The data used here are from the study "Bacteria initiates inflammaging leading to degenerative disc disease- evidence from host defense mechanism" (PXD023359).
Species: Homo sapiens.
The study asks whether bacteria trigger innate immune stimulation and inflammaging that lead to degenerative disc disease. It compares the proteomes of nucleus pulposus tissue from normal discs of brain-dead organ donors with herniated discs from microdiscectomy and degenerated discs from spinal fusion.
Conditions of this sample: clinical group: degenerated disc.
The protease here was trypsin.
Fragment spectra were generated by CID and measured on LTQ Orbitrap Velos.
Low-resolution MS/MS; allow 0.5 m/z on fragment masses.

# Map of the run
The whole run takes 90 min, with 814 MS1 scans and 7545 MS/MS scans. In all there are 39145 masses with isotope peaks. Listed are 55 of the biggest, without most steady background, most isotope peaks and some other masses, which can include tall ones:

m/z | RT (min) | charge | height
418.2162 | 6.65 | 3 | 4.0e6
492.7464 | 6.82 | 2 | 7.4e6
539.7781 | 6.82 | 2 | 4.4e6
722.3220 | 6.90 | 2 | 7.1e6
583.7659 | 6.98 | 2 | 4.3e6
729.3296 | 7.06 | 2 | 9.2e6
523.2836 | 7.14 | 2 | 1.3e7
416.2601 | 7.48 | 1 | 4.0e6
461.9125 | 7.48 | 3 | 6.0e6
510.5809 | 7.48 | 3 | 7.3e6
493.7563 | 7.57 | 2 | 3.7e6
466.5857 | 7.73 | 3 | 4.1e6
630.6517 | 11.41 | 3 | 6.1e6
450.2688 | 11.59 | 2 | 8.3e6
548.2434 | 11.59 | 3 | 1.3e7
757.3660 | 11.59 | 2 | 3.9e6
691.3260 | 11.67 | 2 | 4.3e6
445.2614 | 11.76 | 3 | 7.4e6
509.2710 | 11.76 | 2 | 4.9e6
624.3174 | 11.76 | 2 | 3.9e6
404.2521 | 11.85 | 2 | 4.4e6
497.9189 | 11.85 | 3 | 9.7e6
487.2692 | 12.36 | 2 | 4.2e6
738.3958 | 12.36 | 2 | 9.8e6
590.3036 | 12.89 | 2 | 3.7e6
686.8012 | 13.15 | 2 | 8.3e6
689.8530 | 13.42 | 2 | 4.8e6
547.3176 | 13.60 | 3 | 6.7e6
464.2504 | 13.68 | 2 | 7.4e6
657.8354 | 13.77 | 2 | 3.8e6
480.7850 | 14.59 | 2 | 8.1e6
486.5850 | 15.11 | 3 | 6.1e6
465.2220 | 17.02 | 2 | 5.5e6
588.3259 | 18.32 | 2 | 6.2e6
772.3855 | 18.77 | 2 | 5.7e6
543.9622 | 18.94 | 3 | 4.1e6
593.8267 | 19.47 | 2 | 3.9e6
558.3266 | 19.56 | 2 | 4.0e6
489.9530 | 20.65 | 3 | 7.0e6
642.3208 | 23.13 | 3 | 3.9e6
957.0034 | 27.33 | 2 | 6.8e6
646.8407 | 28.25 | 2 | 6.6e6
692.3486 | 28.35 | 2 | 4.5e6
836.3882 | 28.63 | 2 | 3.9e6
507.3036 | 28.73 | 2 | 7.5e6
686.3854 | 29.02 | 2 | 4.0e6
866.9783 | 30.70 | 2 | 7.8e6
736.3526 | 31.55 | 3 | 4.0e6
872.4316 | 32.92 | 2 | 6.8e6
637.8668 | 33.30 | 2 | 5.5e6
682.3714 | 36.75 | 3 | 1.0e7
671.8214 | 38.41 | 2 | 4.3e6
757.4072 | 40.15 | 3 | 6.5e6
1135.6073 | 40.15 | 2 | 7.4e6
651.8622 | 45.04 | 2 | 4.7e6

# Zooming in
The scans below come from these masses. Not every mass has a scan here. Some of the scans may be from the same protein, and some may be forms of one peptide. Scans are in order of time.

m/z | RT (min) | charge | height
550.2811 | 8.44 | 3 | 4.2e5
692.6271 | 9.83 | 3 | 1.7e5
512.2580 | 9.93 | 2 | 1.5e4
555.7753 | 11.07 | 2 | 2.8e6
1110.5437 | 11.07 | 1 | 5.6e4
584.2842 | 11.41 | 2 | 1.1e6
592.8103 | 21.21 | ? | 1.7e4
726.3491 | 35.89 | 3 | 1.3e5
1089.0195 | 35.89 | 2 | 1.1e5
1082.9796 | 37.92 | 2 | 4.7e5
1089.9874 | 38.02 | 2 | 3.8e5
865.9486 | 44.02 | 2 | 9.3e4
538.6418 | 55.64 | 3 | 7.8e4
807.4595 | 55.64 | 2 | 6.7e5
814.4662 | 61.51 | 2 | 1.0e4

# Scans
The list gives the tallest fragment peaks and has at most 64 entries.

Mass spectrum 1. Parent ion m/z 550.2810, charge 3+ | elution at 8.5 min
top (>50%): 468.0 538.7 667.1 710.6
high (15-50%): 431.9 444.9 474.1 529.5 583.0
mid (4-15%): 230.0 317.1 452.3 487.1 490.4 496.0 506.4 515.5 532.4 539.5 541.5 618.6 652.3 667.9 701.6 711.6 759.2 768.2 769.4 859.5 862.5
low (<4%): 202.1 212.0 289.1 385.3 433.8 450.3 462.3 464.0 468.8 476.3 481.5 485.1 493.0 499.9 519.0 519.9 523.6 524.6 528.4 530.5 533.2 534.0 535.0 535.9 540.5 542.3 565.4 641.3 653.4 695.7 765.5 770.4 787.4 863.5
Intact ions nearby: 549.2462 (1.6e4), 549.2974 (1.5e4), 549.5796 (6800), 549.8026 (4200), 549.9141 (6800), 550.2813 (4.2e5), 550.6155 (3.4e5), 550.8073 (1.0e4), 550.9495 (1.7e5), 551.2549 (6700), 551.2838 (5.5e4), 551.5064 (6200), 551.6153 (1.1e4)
Fragment assignments:
452.3 y3
565.4 y4
652.3 y5
765.5 y6
862.5 y7
431.9 y7(2+)
496.0 y8(2+)
583.0 y10(2+)
618.6 y11(2+)
667.1 y12(2+)
444.9 y12(3+)
710.6 y13(2+)
474.1 y13(3+)
230.0 b2
317.1 b3
485.1 b5
787.4 b8
653.4 y5 isotope
863.5 y7 isotope
Ranked matches: {"(+57.02)-GDSPASSKPISINYR": "fair", "GD(+57.02)SPASSKPISINYR": "speculative"}
Same sequence; the site is what is uncertain.
Protein: Fibronectin (FN1, P02751)

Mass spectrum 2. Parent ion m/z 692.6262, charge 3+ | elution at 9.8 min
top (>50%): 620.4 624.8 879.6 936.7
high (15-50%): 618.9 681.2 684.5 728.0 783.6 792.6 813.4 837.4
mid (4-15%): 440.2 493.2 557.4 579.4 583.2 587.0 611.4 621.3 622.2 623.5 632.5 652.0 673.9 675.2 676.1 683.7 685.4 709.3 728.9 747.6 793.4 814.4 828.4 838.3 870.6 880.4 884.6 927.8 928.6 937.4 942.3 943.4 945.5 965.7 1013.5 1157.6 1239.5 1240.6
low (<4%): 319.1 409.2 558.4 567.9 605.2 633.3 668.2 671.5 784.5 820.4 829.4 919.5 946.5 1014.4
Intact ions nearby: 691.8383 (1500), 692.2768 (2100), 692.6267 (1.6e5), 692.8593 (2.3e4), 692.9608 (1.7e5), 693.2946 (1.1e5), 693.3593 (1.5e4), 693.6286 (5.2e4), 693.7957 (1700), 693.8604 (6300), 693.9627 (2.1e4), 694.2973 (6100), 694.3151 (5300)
Fragment assignments: -
Ranked matches: no peptide assigned

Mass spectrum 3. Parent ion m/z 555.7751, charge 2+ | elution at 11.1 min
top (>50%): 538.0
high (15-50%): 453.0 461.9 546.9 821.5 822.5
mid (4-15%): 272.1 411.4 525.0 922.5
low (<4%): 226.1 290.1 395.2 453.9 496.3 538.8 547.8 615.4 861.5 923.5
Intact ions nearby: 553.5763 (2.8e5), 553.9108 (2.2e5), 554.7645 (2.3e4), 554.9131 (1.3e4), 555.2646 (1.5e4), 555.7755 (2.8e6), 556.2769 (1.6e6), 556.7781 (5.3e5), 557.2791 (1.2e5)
Fragment assignments:
395.2 y3
496.3 y4
821.5 y7
411.4 y7(2+)
922.5 y8
461.9 y8(2+)
615.4 b6
453.0 y8-H2O(2+)
272.1 b3-H2O
546.9 precursor-H2O(2+)
822.5 y7 isotope
923.5 y8 isotope
Ranked matches: {"STTPDITGYR": "good"}
Protein: Fibronectin (FN1, P02751)

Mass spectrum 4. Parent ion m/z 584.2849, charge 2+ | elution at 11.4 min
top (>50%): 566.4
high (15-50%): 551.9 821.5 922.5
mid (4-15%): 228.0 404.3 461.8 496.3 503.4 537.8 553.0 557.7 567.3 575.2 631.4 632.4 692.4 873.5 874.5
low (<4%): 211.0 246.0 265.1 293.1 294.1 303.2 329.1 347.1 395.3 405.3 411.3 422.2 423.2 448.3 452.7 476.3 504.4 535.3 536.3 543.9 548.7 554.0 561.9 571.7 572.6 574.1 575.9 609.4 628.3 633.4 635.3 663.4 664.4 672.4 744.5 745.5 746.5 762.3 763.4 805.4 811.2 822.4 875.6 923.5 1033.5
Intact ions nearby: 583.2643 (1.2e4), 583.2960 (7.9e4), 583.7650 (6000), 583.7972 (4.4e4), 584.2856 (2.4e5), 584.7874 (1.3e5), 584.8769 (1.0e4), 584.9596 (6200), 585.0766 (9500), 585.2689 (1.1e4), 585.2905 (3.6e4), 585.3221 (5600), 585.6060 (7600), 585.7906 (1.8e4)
Relative to scan 3, the neutral mass is about 57.02 Da heavier. Shared peaks include scan 3's y4, y7, y7(2+), y8 and y8(2+).
Fragment assignments:
496.3 y4
821.5 y7
411.3 y7(2+)
922.5 y8
461.8 y8(2+)
246.0 b2
228.0 b2-H2O
329.1 b3-H2O
745.5 a7
575.2 precursor-H2O(2+)
822.4 y7 isotope
923.5 y8 isotope
Ranked matches: {"(+57.02)-STTPDITGYR": "tentative"}
Protein: Fibronectin (FN1, P02751), if the peptide is right

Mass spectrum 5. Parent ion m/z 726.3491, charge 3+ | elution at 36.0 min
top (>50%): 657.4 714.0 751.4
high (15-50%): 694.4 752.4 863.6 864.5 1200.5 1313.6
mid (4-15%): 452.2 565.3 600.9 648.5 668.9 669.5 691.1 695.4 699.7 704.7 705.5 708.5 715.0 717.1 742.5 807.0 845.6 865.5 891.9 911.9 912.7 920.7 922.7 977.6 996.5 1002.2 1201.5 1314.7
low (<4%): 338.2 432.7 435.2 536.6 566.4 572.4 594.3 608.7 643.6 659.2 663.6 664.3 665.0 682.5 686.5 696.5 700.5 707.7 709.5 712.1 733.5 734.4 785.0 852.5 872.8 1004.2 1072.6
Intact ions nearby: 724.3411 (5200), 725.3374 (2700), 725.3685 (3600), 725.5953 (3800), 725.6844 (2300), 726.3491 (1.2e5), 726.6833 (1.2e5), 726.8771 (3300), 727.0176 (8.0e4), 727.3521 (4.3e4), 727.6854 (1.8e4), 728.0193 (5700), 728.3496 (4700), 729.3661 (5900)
Fragment assignments:
338.2 y2
452.2 y3
565.3 y4
694.4 y5
751.4 y6
864.5 y7
432.7 y7(2+)
977.6 y8
663.6 y11(2+)
922.7 y15(2+)
852.5 b7
1200.5 b10
600.9 b10(2+)
1313.6 b11
657.4 b11(2+)
714.0 b12(2+)
742.5 b13(2+)
807.0 b14(2+)
863.6 b15(2+)
1002.2 b17(2+)
734.4 y6-NH3
566.4 y4 isotope
695.4 y5 isotope
752.4 y6 isotope
865.5 y7 isotope
1201.5 b10 isotope
1314.7 b11 isotope
Ranked matches: {"AVYTC(+57.02)NE(+14.02)GYQLLGEINYR": "good"}
Protein: Complement factor H (CFH, P08603)

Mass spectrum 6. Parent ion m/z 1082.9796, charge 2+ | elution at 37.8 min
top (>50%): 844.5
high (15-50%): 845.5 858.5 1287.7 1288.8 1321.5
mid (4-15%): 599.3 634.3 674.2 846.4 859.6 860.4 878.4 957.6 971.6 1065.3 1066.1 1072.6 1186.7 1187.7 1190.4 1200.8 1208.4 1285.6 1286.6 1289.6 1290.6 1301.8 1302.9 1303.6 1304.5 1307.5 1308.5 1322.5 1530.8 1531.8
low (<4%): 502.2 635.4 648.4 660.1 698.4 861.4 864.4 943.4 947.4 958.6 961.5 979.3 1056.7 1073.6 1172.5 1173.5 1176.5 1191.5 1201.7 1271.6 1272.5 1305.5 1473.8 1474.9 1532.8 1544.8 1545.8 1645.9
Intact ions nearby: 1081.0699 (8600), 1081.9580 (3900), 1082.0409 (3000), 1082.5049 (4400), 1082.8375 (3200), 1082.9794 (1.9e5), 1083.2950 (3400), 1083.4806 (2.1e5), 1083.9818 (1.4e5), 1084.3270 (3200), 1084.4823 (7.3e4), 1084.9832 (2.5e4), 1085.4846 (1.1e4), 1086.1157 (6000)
Fragment assignments:
634.3 y5
844.5 y7
957.6 y8
1072.6 y9
1186.7 y10
1287.7 y11
1473.8 y12
1530.8 y13
1645.9 y14
878.4 b7
979.3 b8
1208.4 b10
1321.5 b11
502.2 b4-H2O
674.2 b6-H2O
961.5 b8-H2O
1190.4 b10-H2O
1303.6 b11-H2O
845.5 y7 isotope
958.6 y8 isotope
1073.6 y9 isotope
1187.7 y10 isotope
1288.8 y11 isotope
1322.5 b11 isotope
1474.9 y12 isotope
Ranked matches: {"E(+14.02)C(+57.02)DTDGWTNDIPIC(+57.02)EVVK": "fair", "EC(+57.02)D(+14.02)TDGWTNDIPIC(+57.02)EVVK": "speculative"}
Same sequence; the site is what is uncertain.
Protein: Complement factor H (CFH, P08603)

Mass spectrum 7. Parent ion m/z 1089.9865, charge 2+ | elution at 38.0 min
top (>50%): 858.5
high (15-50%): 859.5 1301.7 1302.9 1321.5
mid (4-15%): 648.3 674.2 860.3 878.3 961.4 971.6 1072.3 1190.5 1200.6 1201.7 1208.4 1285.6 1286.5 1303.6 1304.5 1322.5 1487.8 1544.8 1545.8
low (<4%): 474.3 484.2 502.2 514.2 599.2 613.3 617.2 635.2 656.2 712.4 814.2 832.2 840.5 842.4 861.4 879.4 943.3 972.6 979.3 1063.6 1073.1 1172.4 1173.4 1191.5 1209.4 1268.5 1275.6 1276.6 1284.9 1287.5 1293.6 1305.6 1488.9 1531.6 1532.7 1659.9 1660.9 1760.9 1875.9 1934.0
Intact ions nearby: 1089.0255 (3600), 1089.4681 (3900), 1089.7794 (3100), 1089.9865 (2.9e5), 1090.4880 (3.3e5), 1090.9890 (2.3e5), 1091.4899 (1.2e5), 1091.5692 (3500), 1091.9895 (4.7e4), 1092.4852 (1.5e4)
Fragment assignments:
648.3 y5
858.5 y7
971.6 y8
1200.6 y10
1301.7 y11
1487.8 y12
1544.8 y13
1659.9 y14
635.2 b5
878.3 b7
979.3 b8
1208.4 b10
1321.5 b11
1531.6 b13
502.2 b4-H2O
617.2 b5-H2O
674.2 b6-H2O
961.4 b8-H2O
1190.5 b10-H2O
1303.6 b11-H2O
1293.6 a11
859.5 y7 isotope
879.4 b7 isotope
972.6 y8 isotope
1201.7 y10 isotope
1209.4 b10 isotope
1302.9 y11 isotope
1304.5 b11-H2O isotope
1322.5 b11 isotope
1488.9 y12 isotope
1532.7 b13 isotope
1545.8 y13 isotope
1660.9 y14 isotope
Ranked matches: {"E(+14.02)C(+57.02)DTDGWTNDIPIC(+57.02)E(+14.02)VVK": "fair", "EC(+57.02)D(+14.02)TDGWTNDIPIC(+57.02)E(+14.02)VVK": "speculative"}
Same sequence; the site is what is uncertain.
Protein: Complement factor H (CFH, P08603)

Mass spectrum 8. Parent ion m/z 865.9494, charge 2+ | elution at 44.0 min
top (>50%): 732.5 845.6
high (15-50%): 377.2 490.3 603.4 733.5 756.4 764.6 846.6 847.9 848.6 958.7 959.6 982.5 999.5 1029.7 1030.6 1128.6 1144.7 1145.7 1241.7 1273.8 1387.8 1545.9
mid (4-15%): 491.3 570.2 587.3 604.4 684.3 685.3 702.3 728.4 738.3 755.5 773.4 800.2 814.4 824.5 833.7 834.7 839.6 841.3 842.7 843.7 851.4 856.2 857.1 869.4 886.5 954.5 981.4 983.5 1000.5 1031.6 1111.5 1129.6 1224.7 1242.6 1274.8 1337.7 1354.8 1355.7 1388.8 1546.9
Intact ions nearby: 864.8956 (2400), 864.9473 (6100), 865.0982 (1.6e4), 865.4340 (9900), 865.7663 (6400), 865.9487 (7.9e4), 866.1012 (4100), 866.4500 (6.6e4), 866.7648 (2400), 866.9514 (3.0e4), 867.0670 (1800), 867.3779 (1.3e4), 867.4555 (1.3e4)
Fragment assignments:
377.2 y3
490.3 y4
603.4 y5
732.5 y6
845.6 y7
958.7 y8
1029.7 y9
1144.7 y10
1273.8 y11
1387.8 y12
1545.9 y14
587.3 b6
702.3 b7
773.4 b8
886.5 b9
999.5 b10
1128.6 b11
1241.7 b12
1354.8 b13
764.6 y14-H2O(2+)
570.2 b6-NH3
684.3 b7-H2O
685.3 b7-NH3
756.4 b8-NH3
869.4 b9-NH3
982.5 b10-NH3
1111.5 b11-NH3
1224.7 b12-NH3
1337.7 b13-NH3
491.3 y4 isotope
604.4 y5 isotope
733.5 y6 isotope
846.6 y7 isotope
959.6 y8 isotope
983.5 b10-NH3 isotope
1000.5 b10 isotope
1030.6 y9 isotope
1129.6 b11 isotope
1145.7 y10 isotope
1242.6 b12 isotope
1274.8 y11 isotope
1355.7 b13 isotope
1388.8 y12 isotope
1546.9 y14 isotope
Ranked matches: {"(+57.02)-GAGTNEDALIEILTTR": "speculative"}
Protein: Annexin A3 (ANXA3, P12429), if the peptide is right

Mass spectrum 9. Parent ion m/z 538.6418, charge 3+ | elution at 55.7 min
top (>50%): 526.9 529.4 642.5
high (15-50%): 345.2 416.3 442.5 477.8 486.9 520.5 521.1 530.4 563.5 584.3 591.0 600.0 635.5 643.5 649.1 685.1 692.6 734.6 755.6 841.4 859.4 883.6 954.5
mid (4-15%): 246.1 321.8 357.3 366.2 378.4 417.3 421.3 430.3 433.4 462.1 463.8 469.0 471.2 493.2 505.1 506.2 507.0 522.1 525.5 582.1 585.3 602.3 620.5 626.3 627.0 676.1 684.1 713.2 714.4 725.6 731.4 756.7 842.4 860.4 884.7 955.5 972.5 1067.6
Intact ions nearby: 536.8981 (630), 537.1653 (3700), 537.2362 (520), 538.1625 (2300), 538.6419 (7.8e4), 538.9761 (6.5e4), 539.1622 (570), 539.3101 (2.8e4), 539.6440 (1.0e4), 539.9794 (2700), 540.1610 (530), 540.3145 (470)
Fragment assignments:
246.1 y2
345.2 y3
416.3 y4
529.4 y5
642.5 y6
321.8 y6(2+)
755.6 y7
378.4 y7(2+)
883.6 y8
442.5 y8(2+)
507.0 y9(2+)
563.5 y10(2+)
620.5 y11(2+)
649.1 y12(2+)
692.6 y13(2+)
602.3 b6
731.4 b7
366.2 b7(2+)
859.4 b8
430.3 b8(2+)
972.5 b9
486.9 b9(2+)
600.0 b11(2+)
635.5 b12(2+)
685.1 b13(2+)
433.4 y8-H2O(2+)
471.2 b5-H2O
584.3 b6-H2O
841.4 b8-H2O
421.3 b8-H2O(2+)
954.5 b9-H2O
477.8 b9-H2O(2+)
1067.6 b10-H2O
591.0 b11-H2O(2+)
626.3 b12-H2O(2+)
676.1 b13-H2O(2+)
725.6 b14-H2O(2+)
357.3 b7-H2O(2+) or b4-H2O
417.3 y4 isotope
530.4 y5 isotope
643.5 y6 isotope
756.7 y7 isotope
842.4 b8-H2O isotope
860.4 b8 isotope
884.7 y8 isotope
955.5 b9-H2O isotope
Ranked matches: {"ETSGNLEQLLLAVVK": "firm"}
Protein: Annexin A5 (ANXA5, P08758)

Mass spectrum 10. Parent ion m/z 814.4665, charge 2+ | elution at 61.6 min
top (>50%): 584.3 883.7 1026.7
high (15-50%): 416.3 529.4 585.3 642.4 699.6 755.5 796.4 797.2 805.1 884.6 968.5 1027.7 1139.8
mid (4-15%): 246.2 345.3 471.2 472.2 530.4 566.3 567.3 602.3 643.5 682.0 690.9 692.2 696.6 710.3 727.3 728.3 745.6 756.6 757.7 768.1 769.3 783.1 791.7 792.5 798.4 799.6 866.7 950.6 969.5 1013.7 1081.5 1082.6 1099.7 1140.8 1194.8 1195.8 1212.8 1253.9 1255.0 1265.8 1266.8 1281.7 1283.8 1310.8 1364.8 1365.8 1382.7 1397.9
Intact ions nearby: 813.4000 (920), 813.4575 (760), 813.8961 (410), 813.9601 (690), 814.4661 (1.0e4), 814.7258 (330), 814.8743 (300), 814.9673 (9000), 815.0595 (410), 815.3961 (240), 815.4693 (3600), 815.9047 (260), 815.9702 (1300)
Compared with scan 9, this peptide measures about 14.01 Da heavier. Shared peaks include scan 9's b6, y2, y3, y4, y5, y6, y7 and y8. Moved by the same mass, divided by the ion's charge: that scan's y13(2+) to 699.6.
Fragment assignments:
246.2 y2
345.3 y3
416.3 y4
529.4 y5
642.4 y6
755.5 y7
883.7 y8
1026.7 y9
1139.8 y10
1253.9 y11
1310.8 y12
1397.9 y13
699.6 y13(2+)
602.3 b6
1099.7 b10
1212.8 b11
1283.8 b12
1382.7 b13
866.7 y8-NH3
471.2 b5-H2O
584.3 b6-H2O
727.3 b7-H2O
968.5 b9-H2O
1081.5 b10-H2O
1364.8 b13-H2O
530.4 y5 isotope
643.5 y6 isotope
756.6 y7 isotope
884.6 y8 isotope
969.5 b9-H2O isotope
1027.7 y9 isotope
1082.6 b10-H2O isotope
1140.8 y10 isotope
1255.0 y11 isotope
Ranked matches: {"ETSGNLE(+14.02)QLLLAVVK": "good"}
Protein: Annexin A5 (ANXA5, P08758)

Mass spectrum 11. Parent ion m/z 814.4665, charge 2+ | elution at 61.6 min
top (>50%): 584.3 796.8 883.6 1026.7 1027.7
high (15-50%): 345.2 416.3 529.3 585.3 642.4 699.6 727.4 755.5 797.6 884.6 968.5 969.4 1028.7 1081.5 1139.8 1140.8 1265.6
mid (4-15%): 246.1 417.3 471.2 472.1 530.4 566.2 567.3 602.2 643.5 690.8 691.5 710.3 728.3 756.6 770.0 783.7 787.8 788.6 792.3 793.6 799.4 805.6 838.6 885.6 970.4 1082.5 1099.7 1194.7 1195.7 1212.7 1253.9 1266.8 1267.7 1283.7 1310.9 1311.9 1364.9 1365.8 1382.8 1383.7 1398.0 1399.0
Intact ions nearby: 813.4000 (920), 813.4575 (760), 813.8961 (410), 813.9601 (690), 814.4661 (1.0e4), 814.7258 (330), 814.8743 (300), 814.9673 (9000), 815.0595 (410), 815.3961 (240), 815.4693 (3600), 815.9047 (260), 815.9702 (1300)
The same precursor as scan 10 and at about the same time. Shared peaks include scan 10's y7, y8, y9, y10, y11, y12, y13 and y13(2+).
Fragment assignments:
246.1 y2
345.2 y3
416.3 y4
529.3 y5
642.4 y6
755.5 y7
883.6 y8
1026.7 y9
1139.8 y10
1253.9 y11
1310.9 y12
1398.0 y13
699.6 y13(2+)
602.2 b6
1099.7 b10
1212.7 b11
1283.7 b12
1382.8 b13
471.2 b5-H2O
584.3 b6-H2O
727.4 b7-H2O
968.5 b9-H2O
1081.5 b10-H2O
1265.6 b12-H2O
1365.8 b13-NH3
805.6 precursor-H2O(2+)
417.3 y4 isotope
530.4 y5 isotope
643.5 y6 isotope
756.6 y7 isotope
884.6 y8 isotope
1027.7 y9 isotope
1140.8 y10 isotope
1266.8 b12-H2O isotope
1383.7 b13 isotope
1399.0 y13 isotope
Ranked matches: {"ETSGNLE(+14.02)QLLLAVVK": "good"}
Protein: Annexin A5 (ANXA5, P08758)

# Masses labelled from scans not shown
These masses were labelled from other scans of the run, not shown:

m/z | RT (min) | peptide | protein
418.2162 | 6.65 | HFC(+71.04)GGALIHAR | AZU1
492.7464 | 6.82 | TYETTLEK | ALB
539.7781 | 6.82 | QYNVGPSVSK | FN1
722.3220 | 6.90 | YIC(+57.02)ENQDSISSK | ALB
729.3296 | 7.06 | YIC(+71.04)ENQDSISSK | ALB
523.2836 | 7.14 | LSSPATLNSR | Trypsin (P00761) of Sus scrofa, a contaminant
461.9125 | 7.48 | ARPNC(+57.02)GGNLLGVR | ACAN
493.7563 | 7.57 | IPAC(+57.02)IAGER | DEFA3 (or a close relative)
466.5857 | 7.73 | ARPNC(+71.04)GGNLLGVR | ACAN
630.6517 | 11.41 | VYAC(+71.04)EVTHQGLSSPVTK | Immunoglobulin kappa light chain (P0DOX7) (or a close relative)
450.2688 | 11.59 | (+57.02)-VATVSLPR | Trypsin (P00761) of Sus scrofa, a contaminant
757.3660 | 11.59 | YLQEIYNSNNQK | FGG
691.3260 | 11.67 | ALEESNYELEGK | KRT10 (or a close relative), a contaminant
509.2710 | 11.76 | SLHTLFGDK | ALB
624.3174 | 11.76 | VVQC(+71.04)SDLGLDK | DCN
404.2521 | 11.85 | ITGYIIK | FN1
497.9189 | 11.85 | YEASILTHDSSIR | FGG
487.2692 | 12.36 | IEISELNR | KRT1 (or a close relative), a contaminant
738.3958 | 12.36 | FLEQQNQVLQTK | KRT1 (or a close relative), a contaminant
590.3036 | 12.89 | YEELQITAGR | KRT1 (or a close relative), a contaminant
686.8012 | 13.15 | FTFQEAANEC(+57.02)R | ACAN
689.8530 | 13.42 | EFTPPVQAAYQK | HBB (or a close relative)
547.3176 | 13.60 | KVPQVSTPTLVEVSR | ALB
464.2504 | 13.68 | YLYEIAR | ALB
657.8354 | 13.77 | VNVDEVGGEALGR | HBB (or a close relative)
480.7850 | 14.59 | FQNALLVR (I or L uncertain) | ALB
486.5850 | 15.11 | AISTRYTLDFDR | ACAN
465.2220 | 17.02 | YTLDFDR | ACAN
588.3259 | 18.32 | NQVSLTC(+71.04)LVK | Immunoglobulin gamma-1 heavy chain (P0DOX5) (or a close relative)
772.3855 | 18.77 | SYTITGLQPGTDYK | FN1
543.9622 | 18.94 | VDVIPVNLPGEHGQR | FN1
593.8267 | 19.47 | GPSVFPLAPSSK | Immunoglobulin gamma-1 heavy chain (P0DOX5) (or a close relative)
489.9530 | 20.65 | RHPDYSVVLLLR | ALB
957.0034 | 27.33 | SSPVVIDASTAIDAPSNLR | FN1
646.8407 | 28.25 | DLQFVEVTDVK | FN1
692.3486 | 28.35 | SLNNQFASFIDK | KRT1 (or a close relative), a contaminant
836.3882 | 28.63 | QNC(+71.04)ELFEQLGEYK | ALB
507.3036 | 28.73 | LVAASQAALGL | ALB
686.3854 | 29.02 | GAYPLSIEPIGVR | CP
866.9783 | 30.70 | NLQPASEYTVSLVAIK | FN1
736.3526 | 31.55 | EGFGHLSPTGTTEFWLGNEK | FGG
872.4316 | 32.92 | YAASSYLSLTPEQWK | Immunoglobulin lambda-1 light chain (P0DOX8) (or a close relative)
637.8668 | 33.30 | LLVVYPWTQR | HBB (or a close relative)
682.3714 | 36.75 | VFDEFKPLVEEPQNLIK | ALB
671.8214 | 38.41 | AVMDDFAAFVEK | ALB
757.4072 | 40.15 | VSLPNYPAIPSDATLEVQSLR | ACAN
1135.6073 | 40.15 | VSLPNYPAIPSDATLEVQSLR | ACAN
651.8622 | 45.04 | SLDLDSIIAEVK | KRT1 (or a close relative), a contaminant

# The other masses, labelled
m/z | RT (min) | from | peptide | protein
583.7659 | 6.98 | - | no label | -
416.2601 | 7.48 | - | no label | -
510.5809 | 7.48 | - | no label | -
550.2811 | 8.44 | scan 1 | (+57.02)-GDSPASSKPISINYR (site uncertain) | FN1
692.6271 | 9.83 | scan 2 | no label | -
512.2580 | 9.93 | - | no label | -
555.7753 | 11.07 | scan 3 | STTPDITGYR | FN1
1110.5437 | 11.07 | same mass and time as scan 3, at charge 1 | STTPDITGYR | FN1
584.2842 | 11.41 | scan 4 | (+57.02)-STTPDITGYR (uncertain) | FN1, if the peptide is right
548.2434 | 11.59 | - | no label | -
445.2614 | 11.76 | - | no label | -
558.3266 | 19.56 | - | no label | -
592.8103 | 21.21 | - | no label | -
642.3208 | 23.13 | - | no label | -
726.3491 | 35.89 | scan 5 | AVYTC(+57.02)NE(+14.02)GYQLLGEINYR | CFH
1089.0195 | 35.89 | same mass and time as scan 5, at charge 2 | AVYTC(+57.02)NE(+14.02)GYQLLGEINYR | CFH
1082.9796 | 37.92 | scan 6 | E(+14.02)C(+57.02)DTDGWTNDIPIC(+57.02)EVVK (site uncertain) | CFH
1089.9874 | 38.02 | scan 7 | E(+14.02)C(+57.02)DTDGWTNDIPIC(+57.02)E(+14.02)VVK (site uncertain) | CFH
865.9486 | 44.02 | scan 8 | (+57.02)-GAGTNEDALIEILTTR (only a guess) | ANXA3, if the peptide is right
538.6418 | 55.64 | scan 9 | ETSGNLEQLLLAVVK | ANXA5
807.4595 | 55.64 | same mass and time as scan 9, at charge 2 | ETSGNLEQLLLAVVK | ANXA5
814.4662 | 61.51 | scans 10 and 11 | ETSGNLE(+14.02)QLLLAVVK | ANXA5

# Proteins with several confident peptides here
- Scans 1 and 3: 2 peptides of Fibronectin (FN1, P02751). These scans cover residues 1198-1207 and 1616-1630 of its 2477 residues. Scan 4 may belong here too.
- Scans 5, 6 and 7: 2 peptides of Complement factor H (CFH, P08603). These scans cover residues 110-145 of its 1231 residues.